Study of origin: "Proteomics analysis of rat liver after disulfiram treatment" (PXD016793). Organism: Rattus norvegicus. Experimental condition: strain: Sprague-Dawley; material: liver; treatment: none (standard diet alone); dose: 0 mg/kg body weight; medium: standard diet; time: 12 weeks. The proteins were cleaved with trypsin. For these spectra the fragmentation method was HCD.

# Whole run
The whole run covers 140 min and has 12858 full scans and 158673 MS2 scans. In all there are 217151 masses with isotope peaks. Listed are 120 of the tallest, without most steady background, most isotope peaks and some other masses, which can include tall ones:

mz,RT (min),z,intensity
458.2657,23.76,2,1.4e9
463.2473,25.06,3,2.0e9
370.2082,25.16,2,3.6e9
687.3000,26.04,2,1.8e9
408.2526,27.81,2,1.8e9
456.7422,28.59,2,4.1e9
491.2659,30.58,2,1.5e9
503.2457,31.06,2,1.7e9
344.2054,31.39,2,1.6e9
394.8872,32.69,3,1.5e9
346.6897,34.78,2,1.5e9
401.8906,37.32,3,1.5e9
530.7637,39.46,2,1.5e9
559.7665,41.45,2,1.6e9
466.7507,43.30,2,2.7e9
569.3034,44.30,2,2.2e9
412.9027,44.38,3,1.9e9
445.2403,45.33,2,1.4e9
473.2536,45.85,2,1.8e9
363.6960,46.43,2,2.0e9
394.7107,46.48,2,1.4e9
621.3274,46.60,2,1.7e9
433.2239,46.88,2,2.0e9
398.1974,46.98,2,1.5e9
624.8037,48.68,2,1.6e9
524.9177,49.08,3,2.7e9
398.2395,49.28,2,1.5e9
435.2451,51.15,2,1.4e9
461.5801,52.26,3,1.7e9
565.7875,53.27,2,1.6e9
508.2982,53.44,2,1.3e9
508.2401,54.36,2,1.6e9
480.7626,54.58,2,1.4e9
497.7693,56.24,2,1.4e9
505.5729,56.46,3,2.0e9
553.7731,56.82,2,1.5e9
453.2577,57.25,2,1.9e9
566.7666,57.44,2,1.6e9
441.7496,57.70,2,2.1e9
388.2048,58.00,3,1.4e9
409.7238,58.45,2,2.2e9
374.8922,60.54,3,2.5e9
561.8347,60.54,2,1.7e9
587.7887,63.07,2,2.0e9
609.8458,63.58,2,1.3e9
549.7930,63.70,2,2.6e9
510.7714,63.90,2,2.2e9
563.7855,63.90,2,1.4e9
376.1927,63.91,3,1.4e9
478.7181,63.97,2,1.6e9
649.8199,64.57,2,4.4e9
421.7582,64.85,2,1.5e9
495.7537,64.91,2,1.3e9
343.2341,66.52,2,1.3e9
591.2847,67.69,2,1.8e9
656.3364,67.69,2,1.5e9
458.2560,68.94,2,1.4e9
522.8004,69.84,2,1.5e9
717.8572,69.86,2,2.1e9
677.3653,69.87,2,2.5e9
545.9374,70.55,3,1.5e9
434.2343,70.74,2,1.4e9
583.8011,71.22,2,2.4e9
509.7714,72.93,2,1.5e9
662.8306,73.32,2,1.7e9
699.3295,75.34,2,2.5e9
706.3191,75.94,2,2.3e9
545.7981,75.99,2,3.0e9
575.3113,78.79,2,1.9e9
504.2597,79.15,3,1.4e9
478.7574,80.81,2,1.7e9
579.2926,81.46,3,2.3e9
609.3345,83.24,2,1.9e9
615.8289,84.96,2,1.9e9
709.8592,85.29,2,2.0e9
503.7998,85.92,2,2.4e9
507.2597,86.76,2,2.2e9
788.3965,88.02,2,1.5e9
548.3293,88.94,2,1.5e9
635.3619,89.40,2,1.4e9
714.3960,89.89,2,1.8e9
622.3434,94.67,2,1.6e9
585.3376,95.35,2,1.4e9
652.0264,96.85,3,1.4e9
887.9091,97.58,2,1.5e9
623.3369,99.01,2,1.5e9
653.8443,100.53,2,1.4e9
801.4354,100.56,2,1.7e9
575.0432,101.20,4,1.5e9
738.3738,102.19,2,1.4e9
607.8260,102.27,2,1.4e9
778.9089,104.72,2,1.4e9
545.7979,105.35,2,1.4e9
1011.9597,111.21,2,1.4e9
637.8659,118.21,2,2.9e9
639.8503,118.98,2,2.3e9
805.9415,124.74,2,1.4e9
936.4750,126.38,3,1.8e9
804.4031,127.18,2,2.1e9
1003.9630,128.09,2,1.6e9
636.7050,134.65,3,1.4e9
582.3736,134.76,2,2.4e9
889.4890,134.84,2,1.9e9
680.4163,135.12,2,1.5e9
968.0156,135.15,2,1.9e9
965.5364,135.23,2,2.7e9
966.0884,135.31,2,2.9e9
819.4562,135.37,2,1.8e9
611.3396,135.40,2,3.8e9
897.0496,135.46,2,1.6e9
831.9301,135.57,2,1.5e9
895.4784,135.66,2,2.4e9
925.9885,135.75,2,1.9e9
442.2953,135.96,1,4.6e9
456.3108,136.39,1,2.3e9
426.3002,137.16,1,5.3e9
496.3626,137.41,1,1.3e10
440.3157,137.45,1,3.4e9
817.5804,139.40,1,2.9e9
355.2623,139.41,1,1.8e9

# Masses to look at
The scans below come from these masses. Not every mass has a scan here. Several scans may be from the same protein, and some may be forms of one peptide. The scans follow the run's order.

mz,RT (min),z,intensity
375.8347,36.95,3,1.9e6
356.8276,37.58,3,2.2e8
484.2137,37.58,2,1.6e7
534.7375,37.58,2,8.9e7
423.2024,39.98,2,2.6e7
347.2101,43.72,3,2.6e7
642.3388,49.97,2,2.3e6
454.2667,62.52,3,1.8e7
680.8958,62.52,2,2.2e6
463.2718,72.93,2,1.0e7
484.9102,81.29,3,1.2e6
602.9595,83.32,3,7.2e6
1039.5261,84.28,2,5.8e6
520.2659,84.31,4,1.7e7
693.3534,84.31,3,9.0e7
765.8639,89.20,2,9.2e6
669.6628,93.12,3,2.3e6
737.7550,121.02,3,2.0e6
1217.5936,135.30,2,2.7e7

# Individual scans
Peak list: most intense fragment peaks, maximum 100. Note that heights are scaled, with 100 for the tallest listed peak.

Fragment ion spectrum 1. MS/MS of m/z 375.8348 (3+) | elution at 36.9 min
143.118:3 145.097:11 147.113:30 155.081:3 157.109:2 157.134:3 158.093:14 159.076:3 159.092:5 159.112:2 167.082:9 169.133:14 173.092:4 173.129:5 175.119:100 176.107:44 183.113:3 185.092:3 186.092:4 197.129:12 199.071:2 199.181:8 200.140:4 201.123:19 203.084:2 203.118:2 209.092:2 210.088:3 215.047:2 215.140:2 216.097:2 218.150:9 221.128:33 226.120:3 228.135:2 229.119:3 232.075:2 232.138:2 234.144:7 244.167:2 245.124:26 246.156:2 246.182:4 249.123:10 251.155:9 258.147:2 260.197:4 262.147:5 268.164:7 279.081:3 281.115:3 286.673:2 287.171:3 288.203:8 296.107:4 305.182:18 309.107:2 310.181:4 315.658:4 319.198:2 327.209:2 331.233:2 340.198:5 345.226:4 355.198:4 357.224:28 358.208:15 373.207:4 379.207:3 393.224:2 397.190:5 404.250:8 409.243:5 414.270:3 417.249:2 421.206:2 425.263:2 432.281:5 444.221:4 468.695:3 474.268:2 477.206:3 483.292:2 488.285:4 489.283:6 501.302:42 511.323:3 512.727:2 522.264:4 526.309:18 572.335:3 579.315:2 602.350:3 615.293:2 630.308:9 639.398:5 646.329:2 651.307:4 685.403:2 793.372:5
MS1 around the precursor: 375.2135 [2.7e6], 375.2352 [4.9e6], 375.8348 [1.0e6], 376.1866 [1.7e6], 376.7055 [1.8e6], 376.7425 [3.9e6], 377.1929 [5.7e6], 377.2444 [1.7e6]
Assigned peaks:
- y1, 175.119
- y2, 232.138
- y3, 379.207
- y5, 630.308
- y5++, 315.658
- y6, 793.372
- y6++, 397.190
- y7++, 477.206
- y8++, 512.727
- b2, 173.092
- y1-H2O, 157.109
- y1-NH3, 158.093
- y7-NH3++, 468.695
- b2-H2O, 155.081
- a2, 145.097
Peptide call: TAC[+57.0215]YGH[+57.0215]FGR - likely, 75%
From: S-adenosylmethionine synthase isoform type-1 (Mat1a, P13444), if the peptide is right

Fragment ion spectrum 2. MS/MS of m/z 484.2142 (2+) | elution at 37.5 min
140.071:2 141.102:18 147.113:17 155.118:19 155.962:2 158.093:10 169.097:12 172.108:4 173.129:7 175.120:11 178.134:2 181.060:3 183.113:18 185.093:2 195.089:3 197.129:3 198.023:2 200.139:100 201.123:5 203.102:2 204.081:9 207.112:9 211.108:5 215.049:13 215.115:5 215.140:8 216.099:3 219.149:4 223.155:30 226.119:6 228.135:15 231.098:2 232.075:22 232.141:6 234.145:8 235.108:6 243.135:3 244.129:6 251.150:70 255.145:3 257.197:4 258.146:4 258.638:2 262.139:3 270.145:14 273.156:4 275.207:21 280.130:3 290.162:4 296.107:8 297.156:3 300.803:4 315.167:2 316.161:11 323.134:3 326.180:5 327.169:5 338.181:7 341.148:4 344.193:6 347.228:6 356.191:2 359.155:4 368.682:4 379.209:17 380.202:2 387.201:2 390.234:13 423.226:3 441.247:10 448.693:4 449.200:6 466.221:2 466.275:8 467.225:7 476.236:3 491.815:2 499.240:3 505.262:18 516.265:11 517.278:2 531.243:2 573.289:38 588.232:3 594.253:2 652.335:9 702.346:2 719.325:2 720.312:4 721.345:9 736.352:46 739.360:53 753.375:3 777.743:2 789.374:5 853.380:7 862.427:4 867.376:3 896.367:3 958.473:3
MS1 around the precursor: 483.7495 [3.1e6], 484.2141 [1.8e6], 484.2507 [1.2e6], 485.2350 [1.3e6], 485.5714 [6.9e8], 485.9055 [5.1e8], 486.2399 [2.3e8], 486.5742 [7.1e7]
Assigned peaks:
- y1, 175.120
- y2, 232.141
- y3, 379.209
- y4, 516.265
- y4++, 258.638
- y5, 573.289
- y6, 736.352
- y6++, 368.682
- y7, 896.367
- y7++, 448.693
- b2, 232.075
- y1-NH3, 158.093
- y2-NH3, 215.115
- y4-NH3, 499.240
- y6-NH3, 719.325
- a2, 204.081
Peptide call: AC[+57.0215]YGHFGR - confident, 99%
From: S-adenosylmethionine synthase isoform type-1 (Mat1a, P13444)

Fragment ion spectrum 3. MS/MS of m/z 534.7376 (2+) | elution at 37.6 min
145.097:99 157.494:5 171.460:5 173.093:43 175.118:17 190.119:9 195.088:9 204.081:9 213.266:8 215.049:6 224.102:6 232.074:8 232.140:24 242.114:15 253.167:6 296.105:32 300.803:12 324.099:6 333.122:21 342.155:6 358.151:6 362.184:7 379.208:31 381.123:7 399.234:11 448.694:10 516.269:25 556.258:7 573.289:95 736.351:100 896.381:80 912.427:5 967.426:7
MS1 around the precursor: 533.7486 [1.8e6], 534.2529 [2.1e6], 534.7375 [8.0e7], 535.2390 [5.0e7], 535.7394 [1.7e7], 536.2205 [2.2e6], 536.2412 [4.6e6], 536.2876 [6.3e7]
Relative to scan 2, this peptide measures about 101.05 Da heavier. The two peak together, so the shorter may have broken off the longer in the ion source. Recurring here: scan 2's y1, y2, y3, y4, y5, y6, y7 and y7++. Shifted by that mass: scan 2's b2 to 333.122 (b3 here).
Assigned peaks:
- y1, 175.118
- y2, 232.140
- y3, 379.208
- y4, 516.269
- y5, 573.289
- y6, 736.351
- y7, 896.381
- y7++, 448.694
- y8, 967.426
- b2, 173.093
- b3, 333.122
- y3-NH3, 362.184
- y5-NH3, 556.258
- a2, 145.097
- int(GH), 195.088
- int(AC[+57.0215]-CO), 204.081
- int(AC[+57.0215]), 232.074
- int(C[+57.0215]Y-CO), 296.105
- int(C[+57.0215]Y), 324.099
- int(GHF), 342.155
- int(YGH), 358.151
- int(C[+57.0215]YG), 381.123
Peptide call: TAC[+57.0215]YGHFGR - confident, 99%
From: S-adenosylmethionine synthase isoform type-1 (Mat1a, P13444)

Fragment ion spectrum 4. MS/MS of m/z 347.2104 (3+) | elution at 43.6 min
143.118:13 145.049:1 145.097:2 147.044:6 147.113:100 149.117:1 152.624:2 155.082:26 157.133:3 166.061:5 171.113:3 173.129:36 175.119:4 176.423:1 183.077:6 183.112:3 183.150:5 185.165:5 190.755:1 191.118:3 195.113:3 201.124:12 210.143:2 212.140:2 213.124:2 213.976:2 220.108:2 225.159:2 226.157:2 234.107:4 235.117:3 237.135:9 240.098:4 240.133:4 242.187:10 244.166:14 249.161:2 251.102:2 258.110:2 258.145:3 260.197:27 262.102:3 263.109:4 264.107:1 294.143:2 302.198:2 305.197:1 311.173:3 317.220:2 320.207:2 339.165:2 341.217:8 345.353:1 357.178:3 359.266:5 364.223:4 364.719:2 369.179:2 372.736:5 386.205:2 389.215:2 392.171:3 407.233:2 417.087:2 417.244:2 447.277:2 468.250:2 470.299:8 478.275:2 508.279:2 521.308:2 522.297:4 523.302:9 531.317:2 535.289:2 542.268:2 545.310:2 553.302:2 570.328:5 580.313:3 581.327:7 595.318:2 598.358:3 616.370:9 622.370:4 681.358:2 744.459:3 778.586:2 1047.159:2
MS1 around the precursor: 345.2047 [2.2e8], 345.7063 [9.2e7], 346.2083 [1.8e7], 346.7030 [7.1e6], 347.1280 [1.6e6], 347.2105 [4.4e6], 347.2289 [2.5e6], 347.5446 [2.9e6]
Assigned peaks:
- y1, 147.113
- y2, 260.197
- y3, 359.266
- y4++, 244.166
- y5, 616.370
- y6, 744.459
- y6++, 372.736
- b2, 183.077
- b5, 553.302
- b6, 681.358
- y2-H2O, 242.187
- y4-NH3, 470.299
- y5-H2O, 598.358
- y6-NH3++, 364.223
- b4-NH3, 407.233
- b5-H2O, 535.289
- a2, 155.082
- int(EQ-H2O), 240.098
- int(KE-H2O), 240.133
- int(EQ), 258.110
- int(KE), 258.145
- int(EQV-H2O), 339.165
- int(QVI), 341.217
- int(EQV), 357.178
- int(KEQ), 386.205
Peptide call: [-18.0106]-EALKEQVIK - likely, 70%
From: S-adenosylmethionine synthase isoform type-1 (Mat1a, P13444), if the peptide is right

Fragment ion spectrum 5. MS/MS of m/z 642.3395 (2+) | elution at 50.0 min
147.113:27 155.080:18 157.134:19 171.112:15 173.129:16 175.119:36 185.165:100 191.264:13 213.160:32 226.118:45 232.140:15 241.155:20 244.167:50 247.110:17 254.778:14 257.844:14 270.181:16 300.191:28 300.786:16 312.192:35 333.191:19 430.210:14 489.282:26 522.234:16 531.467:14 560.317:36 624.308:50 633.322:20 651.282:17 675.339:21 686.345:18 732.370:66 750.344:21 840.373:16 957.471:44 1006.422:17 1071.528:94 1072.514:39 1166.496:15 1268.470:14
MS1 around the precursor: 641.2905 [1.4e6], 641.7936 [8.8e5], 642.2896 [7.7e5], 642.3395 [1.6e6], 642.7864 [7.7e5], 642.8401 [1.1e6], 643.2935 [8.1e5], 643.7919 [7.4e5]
Assigned peaks:
- y1, 175.119
- y2, 232.140
- y3, 333.191
- y5, 489.282
- y6, 560.317
- y7, 675.339
- y8, 732.370
- y10, 957.471
- y12, 1071.528
- b2, 213.160
- b3, 270.181
- a2, 185.165
- precursor-H2O++, 633.322
- int(GP), 155.080
- int(IG), 171.112
- int(PQ), 226.118
Peptide call: VIGGPQGDAGVTGR - confident, 99%
From: S-adenosylmethionine synthase isoform type-1 (Mat1a, P13444)

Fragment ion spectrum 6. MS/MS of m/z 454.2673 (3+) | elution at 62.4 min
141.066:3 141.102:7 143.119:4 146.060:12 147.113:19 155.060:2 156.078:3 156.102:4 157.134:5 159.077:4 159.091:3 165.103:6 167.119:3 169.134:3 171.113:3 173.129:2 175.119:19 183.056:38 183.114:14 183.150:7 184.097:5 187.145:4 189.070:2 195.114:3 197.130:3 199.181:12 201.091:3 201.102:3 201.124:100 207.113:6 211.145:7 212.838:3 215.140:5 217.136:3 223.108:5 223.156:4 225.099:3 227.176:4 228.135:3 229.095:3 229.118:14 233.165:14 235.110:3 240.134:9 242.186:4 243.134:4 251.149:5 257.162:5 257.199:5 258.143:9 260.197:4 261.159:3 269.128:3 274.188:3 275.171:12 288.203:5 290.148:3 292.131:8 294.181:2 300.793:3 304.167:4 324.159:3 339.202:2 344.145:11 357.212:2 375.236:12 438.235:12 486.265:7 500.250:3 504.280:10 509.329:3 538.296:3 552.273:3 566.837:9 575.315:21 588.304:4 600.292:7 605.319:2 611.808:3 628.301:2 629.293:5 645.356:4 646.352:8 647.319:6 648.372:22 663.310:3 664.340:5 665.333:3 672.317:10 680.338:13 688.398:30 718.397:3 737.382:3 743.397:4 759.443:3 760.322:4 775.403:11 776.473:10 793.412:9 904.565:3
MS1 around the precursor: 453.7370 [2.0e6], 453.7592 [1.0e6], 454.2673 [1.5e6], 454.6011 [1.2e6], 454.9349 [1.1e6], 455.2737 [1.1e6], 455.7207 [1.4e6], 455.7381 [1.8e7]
Assigned peaks:
- y1, 147.113
- y2, 275.171
- y3, 438.235
- y5, 648.372
- y6, 776.473
- y7, 904.565
- y8++, 509.329
- y9++, 566.837
- b2, 229.118
- b3, 344.145
- b6++, 357.212
- y2-H2O, 257.162
- y2-NH3, 258.143
- y6-NH3, 759.443
- a2, 201.124
Peptide call: DLDLKKPIYQK - confident, 99%
From: S-adenosylmethionine synthase isoform type-1 (Mat1a, P13444)

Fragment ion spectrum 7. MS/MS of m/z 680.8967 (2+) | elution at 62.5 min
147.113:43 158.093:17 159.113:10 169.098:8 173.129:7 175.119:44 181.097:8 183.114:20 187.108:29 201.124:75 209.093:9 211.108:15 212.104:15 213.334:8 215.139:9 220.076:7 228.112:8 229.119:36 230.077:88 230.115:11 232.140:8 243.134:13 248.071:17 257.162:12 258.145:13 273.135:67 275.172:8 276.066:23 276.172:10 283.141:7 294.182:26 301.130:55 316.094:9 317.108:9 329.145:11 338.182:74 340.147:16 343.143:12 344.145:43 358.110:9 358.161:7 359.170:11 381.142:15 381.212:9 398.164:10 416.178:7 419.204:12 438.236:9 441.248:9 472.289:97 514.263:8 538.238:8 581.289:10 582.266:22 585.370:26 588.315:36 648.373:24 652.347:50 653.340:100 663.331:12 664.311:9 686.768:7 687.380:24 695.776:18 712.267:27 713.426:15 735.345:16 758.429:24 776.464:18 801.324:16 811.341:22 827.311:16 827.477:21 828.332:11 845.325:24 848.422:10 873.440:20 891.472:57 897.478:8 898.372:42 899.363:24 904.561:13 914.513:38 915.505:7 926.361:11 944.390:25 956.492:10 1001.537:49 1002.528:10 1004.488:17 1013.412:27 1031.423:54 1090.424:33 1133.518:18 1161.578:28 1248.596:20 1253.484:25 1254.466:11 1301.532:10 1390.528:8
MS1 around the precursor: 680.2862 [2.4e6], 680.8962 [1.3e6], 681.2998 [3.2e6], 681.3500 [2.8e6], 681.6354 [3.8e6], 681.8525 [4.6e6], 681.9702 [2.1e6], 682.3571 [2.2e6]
The same neutral mass as scan 6, at another charge and at about the same time. The peaks in common include scan 6's b2, b3, y1, y2, y3, y5, y6 and y7.
Assigned peaks:
- y1, 147.113
- y2, 275.172
- y3, 438.236
- y5, 648.373
- y6, 776.464
- y7, 904.561
- b2, 229.119
- b3, 344.145
- b6, 713.426
- y2-H2O, 257.162
- y2-NH3, 258.145
- b2-H2O, 211.108
- a2, 201.124
Peptide call: DLDLKKPIYQK - probable, 90%
From: S-adenosylmethionine synthase isoform type-1 (Mat1a, P13444)

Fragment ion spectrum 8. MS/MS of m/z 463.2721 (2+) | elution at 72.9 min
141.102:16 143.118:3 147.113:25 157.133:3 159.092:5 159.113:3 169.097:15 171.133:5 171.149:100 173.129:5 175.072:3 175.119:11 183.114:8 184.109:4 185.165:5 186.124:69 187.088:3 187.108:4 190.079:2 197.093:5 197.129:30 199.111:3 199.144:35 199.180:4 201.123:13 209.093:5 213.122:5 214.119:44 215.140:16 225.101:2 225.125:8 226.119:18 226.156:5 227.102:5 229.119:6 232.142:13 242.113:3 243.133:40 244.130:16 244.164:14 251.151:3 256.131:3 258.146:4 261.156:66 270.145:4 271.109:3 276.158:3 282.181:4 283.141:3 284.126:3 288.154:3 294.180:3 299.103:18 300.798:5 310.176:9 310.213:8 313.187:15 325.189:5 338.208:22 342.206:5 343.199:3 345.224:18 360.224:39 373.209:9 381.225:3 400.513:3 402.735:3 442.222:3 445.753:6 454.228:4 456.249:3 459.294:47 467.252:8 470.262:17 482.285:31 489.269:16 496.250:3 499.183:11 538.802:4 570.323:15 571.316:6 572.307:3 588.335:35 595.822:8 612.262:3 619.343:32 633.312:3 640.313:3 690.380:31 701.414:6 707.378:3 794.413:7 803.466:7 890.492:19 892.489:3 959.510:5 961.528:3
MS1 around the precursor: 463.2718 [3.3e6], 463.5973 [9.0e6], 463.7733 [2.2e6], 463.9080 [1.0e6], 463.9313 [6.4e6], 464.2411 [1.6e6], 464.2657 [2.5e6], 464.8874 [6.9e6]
Assigned peaks:
- y1, 147.113
- y2, 261.156
- y3, 360.224
- y4, 459.294
- y5, 588.335
- y6, 701.414
- b2, 225.125
- b3, 338.208
- b4, 467.252
- y2-NH3, 244.130
- y3-NH3, 343.199
- y5-H2O, 570.323
- y6-H2O++, 342.206
- a2, 197.129
- a3, 310.213
- int(VVN), 313.187
Peptide call: [-18.0106]-ELLEVVNK - likely, 75%
From: S-adenosylmethionine synthase isoform type-1 (Mat1a, P13444), if the peptide is right

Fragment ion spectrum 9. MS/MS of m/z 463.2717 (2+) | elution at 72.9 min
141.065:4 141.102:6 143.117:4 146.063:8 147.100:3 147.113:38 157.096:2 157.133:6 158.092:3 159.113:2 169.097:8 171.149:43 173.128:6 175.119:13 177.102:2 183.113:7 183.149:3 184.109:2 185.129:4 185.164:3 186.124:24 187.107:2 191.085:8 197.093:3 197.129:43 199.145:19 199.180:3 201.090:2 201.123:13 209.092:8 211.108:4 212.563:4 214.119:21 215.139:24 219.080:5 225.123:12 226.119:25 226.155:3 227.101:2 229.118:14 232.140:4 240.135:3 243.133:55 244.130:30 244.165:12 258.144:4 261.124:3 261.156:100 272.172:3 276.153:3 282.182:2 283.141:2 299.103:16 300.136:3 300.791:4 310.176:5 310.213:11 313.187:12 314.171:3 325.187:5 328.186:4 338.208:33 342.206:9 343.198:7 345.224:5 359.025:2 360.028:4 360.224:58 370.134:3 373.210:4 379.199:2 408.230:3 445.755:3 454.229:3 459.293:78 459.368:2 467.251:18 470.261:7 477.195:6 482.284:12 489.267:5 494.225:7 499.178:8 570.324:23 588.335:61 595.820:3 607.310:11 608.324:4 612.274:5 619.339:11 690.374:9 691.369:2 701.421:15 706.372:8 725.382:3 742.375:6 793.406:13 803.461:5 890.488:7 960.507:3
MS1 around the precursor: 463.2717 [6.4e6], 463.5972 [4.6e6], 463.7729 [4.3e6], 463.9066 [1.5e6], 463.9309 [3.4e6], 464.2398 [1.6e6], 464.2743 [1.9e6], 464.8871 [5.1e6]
Assigned peaks:
- y1, 147.113
- y2, 261.156
- y3, 360.224
- y4, 459.293
- y5, 588.335
- y6, 701.421
- b2, 225.123
- b3, 338.208
- b4, 467.251
- y2-NH3, 244.130
- y3-NH3, 343.198
- y5-H2O, 570.324
- y6-H2O++, 342.206
- a2, 197.129
- a3, 310.213
- int(VV-CO), 171.149
- int(VN-CO), 186.124
- int(VV), 199.145
- int(EV-CO), 201.123
- int(EV-H2O), 211.108
- int(VN), 214.119
- int(LE-CO), 215.139
- int(EV), 229.118
- int(LE), 243.133
- int(EVV-H2O), 310.176
- int(VVN), 313.187
- int(EVV), 328.186
Peptide call: [-18.0106]-ELLEVVNK - likely, 75%
From: S-adenosylmethionine synthase isoform type-1 (Mat1a, P13444), if the peptide is right

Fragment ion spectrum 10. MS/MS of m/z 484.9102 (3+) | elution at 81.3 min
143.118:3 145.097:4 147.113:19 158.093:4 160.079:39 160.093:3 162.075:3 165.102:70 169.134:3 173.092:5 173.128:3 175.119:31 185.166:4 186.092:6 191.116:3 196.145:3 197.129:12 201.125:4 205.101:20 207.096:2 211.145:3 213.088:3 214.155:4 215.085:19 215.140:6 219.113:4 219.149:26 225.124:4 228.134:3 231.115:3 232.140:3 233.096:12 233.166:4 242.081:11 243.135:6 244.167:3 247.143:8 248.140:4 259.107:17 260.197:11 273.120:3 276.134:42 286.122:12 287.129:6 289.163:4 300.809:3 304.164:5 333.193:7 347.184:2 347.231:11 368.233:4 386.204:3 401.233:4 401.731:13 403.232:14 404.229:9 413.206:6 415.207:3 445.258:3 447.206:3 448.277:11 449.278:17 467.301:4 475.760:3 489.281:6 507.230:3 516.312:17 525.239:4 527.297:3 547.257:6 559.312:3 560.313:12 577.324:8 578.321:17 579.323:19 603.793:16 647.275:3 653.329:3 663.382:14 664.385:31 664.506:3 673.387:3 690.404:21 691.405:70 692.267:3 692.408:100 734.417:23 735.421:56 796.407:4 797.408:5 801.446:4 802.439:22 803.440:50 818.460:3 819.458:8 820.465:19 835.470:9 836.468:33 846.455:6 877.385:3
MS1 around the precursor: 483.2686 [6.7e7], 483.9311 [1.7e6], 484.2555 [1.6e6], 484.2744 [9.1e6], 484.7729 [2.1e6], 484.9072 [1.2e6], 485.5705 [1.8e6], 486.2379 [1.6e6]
Assigned peaks:
- y1, 175.119
- y2, 232.140
- y3, 333.193
- y5, 489.281
- y6, 560.313
- y12++, 547.257
- y13++, 603.793
- y14++, 653.329
- b2, 247.143
- y1-NH3, 158.093
- a2, 219.149
Peptide call: FVIGGPQGDAGVTGR with a sodium ion in place of a proton (+21.982 Da) (unlocalised) - unlikely, 35%
From: S-adenosylmethionine synthase isoform type-1 (Mat1a, P13444), if the peptide is right

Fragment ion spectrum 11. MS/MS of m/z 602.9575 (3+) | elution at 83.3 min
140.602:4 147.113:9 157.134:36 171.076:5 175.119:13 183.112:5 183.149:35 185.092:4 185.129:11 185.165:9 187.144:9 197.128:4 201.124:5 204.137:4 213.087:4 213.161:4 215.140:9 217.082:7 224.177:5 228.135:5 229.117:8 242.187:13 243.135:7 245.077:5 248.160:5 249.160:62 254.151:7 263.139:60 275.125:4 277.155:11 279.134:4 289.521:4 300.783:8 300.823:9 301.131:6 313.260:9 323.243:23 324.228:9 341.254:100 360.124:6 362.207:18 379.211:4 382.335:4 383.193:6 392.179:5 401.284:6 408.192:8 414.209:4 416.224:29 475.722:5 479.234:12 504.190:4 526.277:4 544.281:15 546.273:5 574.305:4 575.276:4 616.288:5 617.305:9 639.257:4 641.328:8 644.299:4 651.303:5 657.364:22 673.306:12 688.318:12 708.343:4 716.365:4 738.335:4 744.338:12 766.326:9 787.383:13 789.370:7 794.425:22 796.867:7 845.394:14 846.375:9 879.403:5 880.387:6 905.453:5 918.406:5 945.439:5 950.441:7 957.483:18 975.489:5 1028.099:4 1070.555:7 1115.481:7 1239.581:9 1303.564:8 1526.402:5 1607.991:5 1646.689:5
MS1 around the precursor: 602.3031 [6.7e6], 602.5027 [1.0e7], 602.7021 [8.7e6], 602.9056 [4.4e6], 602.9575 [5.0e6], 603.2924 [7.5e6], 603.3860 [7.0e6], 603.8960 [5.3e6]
Assigned peaks:
- y1, 175.119
- y4, 416.224
- y5, 544.281
- y6, 657.364
- y7, 794.425
- y8, 957.483
- y9, 1070.555
- y12++, 708.343
- b2, 277.155
- b3, 392.179
- y5-H2O, 526.277
- a2, 249.160
- int(IYH), 414.209
Peptide call: YLDEDTIYHLQPSGR - probable, 90%
From: S-adenosylmethionine synthase isoform type-1 (Mat1a, P13444) (or a close relative)

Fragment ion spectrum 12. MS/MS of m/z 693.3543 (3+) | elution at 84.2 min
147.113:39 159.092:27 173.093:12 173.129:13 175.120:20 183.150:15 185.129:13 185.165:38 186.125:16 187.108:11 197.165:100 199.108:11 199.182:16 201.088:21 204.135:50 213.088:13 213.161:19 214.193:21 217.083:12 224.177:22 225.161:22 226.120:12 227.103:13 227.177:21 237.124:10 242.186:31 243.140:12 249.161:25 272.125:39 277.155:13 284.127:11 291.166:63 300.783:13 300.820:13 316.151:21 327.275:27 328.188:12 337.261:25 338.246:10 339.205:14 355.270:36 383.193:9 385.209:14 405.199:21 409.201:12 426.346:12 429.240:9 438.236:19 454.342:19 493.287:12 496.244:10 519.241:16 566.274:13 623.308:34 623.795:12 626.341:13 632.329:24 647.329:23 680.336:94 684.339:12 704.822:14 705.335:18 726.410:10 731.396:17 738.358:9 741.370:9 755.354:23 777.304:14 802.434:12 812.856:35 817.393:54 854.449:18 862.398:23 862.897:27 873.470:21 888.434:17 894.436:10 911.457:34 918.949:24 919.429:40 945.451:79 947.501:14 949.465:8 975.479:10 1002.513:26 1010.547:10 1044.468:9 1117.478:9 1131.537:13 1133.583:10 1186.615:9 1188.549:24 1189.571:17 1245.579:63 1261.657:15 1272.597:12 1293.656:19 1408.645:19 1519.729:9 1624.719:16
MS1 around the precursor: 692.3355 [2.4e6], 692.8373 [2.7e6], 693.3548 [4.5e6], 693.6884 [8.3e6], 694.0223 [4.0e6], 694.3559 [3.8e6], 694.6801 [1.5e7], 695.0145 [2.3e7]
Assigned peaks:
- y1, 147.113
- y2, 204.135
- y3, 291.166
- y4, 438.236
- y7, 623.308
- y8, 680.336
- y9, 817.393
- y9++, 409.201
- y10, 888.434
- y11, 945.451
- y12, 1131.537
- y12++, 566.274
- y13, 1188.549
- y14, 1245.579
- y15, 1408.645
- y15++, 704.822
- y16++, 755.354
- y17, 1624.719
- y17++, 812.856
- y18++, 862.398
- y19++, 918.949
- y20++, 975.479
- b2, 242.186
- b3, 355.270
- b4, 454.342
- b9, 947.501
- b10, 1133.583
- b12, 1261.657
- b18++, 894.436
- y2-H2O, 186.125
- y2-NH3, 187.108
- b2-H2O, 224.177
- b2-NH3, 225.161
- b3-H2O, 337.261
- b3-NH3, 338.246
- b8-NH3, 873.470
- a2, 214.193
- a3, 327.275
- a4, 426.346
- int(IV-CO), 185.165
- int(II-CO), 199.182
- int(IV), 213.161
- int(DT), 217.083
- int(II), 227.177
- int(VDT), 316.151
- int(IVD), 328.188
- immonium W, 159.092
- y18++ 13C, 862.897
Peptide call: KIIVDTYGGWGAHGGGAFSGK - confident, 99%
From: S-adenosylmethionine synthase isoform type-1 (Mat1a, P13444) (or a close relative)

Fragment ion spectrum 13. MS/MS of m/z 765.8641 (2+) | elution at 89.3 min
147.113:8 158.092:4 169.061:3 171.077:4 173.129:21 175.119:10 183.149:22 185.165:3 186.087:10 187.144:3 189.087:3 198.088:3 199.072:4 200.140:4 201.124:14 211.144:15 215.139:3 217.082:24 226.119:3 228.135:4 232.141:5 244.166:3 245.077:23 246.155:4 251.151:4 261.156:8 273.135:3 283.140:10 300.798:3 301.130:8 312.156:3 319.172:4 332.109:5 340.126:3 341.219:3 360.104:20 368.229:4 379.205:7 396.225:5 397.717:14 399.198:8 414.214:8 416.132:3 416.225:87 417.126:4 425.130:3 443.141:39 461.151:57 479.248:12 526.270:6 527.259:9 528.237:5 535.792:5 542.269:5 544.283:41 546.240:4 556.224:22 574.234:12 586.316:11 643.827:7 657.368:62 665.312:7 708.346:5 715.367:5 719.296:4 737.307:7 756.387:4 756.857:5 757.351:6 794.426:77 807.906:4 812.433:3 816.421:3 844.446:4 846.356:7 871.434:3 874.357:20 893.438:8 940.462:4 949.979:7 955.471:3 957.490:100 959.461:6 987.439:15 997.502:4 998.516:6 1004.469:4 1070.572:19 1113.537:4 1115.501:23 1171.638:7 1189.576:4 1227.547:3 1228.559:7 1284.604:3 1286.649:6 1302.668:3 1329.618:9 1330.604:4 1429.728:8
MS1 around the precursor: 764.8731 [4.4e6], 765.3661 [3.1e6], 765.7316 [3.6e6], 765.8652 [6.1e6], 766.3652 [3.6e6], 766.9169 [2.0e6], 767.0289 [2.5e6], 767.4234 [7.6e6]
Compared with scan 11, this peptide measures about 276.14 Da lighter. Shared peaks include that scan's y1, y4, y5, y6, y7, y8, y9 and y12++.
Assigned peaks:
- y1, 175.119
- y2, 232.141
- y3, 319.172
- y4, 416.225
- y5, 544.283
- y6, 657.368
- y7, 794.426
- y7++, 397.717
- y8, 957.490
- y8++, 479.248
- y9, 1070.572
- y9++, 535.792
- y10++, 586.316
- y11, 1286.649
- y11++, 643.827
- y12++, 708.346
- b2, 245.077
- b3, 360.104
- b4, 461.151
- b5, 574.234
- b7, 874.357
- b8, 987.439
- b9, 1115.501
- y1-NH3, 158.092
- y4-NH3, 399.198
- y5-H2O, 526.270
- y5-NH3, 527.259
- y8-NH3, 940.462
- b4-H2O, 443.141
- b5-H2O, 556.224
- a2, 217.082
- a3, 332.109
- a5, 546.240
- precursor-H2O++, 756.857
- precursor-NH3++, 757.351
- int(TI-CO), 187.144
- int(TI), 215.139
- int(QP), 226.119
- int(HL), 251.151
- int(YH-CO), 273.135
- int(YH), 301.130
- int(HLQ), 379.205
- int(IYH), 414.214
- int(YHLQ), 542.269
Peptide call: DEDTIYHLQPSGR - confident, 99%
From: S-adenosylmethionine synthase isoform type-1 (Mat1a, P13444) (or a close relative)

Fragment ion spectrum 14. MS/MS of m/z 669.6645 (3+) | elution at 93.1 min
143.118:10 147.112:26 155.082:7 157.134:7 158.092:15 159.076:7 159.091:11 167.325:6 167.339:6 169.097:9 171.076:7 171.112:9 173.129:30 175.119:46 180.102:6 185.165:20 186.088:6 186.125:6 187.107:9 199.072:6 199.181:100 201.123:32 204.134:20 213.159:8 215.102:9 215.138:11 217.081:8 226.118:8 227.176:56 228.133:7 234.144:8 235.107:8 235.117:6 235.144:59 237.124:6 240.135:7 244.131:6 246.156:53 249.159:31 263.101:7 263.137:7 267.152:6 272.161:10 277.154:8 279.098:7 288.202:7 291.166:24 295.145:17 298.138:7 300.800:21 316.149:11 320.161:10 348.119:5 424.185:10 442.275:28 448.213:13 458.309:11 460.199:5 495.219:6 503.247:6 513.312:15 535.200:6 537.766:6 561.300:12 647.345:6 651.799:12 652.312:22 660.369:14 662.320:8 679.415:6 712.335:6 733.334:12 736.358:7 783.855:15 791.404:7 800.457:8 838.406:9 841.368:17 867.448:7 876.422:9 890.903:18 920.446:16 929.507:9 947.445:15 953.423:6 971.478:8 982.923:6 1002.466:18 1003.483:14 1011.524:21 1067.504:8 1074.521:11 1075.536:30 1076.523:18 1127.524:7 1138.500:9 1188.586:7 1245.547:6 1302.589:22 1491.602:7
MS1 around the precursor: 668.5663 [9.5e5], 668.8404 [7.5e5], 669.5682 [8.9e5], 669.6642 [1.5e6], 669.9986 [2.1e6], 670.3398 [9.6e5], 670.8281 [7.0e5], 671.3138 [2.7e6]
Against scan 12, this peptide measures about 71.07 Da lighter. Shared peaks include scan 12's y1, y2 and y3.
Assigned peaks:
- y1, 147.112
- y2, 204.134
- y3, 291.166
- y11, 1002.466
- y14, 1302.589
- y14++, 651.799
- y15++, 733.334
- y16++, 783.855
- y17++, 841.368
- y18++, 890.903
- y19++, 947.445
- b2, 227.176
- y2-H2O, 186.125
- y2-NH3, 187.107
- y8-H2O, 662.320
- b14-H2O++, 712.335
- a2, 199.181
- int(GGA), 186.088
- int(VDT-H2O), 298.138
- int(VDT), 316.149
- immonium W, 159.091
Peptide call: IIVDTYGGWGAH[+57.0215]GGGAFSGK - likely, 70%
From: S-adenosylmethionine synthase isoform type-1 (Mat1a, P13444) (or a close relative), if the peptide is right

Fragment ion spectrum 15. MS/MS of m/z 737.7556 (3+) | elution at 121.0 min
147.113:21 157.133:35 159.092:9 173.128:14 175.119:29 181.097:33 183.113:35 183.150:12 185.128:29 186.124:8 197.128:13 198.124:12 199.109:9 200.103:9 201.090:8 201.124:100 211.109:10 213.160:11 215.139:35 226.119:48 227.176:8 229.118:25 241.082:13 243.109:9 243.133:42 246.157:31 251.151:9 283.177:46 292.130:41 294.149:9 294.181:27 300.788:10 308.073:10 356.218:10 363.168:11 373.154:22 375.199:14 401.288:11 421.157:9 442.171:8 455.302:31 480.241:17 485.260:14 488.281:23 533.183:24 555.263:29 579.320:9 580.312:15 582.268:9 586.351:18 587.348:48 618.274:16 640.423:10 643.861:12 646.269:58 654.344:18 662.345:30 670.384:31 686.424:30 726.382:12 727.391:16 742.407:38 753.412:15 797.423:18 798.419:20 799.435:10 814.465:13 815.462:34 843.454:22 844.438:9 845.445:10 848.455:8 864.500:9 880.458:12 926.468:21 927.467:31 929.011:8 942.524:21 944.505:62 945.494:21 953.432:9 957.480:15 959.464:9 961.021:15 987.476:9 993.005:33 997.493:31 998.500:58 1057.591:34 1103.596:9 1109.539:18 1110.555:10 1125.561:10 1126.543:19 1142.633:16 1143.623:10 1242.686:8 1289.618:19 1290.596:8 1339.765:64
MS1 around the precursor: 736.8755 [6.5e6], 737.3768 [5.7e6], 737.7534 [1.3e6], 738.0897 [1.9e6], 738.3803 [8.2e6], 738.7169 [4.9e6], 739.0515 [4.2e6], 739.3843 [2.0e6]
Assigned peaks:
- y1, 175.119
- y6, 640.423
- y8++, 455.302
- y10++, 586.351
- y11++, 643.861
- y14++, 814.465
- b2, 243.133
- b3, 356.218
- b4, 485.260
- b17-NH3++, 961.021
- a2, 215.139
Peptide call: ELLEVVNKN[+0.9840]FDLRPGVIVR - likely, 65%; ELLEVVN[+0.9840]KNFDLRPGVIVR - unlikely, 10%
The fragments leave the site open.
From: S-adenosylmethionine synthase isoform type-1 (Mat1a, P13444), if the peptide is right

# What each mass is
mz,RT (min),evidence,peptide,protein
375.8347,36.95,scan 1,TAC[+57.0215]YGH[+57.0215]FGR (uncertain),"Mat1a, if the peptide is right"
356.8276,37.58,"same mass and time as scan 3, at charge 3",TAC[+57.0215]YGHFGR,Mat1a
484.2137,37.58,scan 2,AC[+57.0215]YGHFGR,Mat1a
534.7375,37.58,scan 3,TAC[+57.0215]YGHFGR,Mat1a
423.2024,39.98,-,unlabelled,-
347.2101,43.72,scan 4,[-18.0106]-EALKEQVIK (uncertain),"Mat1a, if the peptide is right"
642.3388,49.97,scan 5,VIGGPQGDAGVTGR,Mat1a
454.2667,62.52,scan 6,DLDLKKPIYQK,Mat1a
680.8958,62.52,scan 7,DLDLKKPIYQK,Mat1a
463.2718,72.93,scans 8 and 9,[-18.0106]-ELLEVVNK (uncertain),"Mat1a, if the peptide is right"
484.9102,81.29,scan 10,"FVIGGPQGDAGVTGR plus a sodium ion in place of a proton (+21.982 Da), site not determined (only a guess)","Mat1a, if the peptide is right"
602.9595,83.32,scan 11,YLDEDTIYHLQPSGR,Mat1a (or a close relative)
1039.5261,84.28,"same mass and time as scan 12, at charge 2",KIIVDTYGGWGAHGGGAFSGK,Mat1a (or a close relative)
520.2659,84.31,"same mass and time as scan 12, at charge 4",KIIVDTYGGWGAHGGGAFSGK,Mat1a (or a close relative)
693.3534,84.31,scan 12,KIIVDTYGGWGAHGGGAFSGK,Mat1a (or a close relative)
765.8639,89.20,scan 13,DEDTIYHLQPSGR,Mat1a (or a close relative)
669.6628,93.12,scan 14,IIVDTYGGWGAH[+57.0215]GGGAFSGK (uncertain),"Mat1a (or a close relative), if the peptide is right"
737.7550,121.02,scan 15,ELLEVVNKN[+0.9840]FDLRPGVIVR (uncertain),"Mat1a, if the peptide is right"
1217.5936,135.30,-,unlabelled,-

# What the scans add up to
- Scans 2, 3, 5, 6, 7, 11, 12 and 13: 7 peptides of S-adenosylmethionine synthase isoform type-1 (Mat1a, P13444). These scans cover residues 236-250, 252-286 and 365-384 of its 397 residues. 3 of the peptides could also come from a close relative. Scans 1, 4, 8, 9, 10, 14 and 15 may belong here too.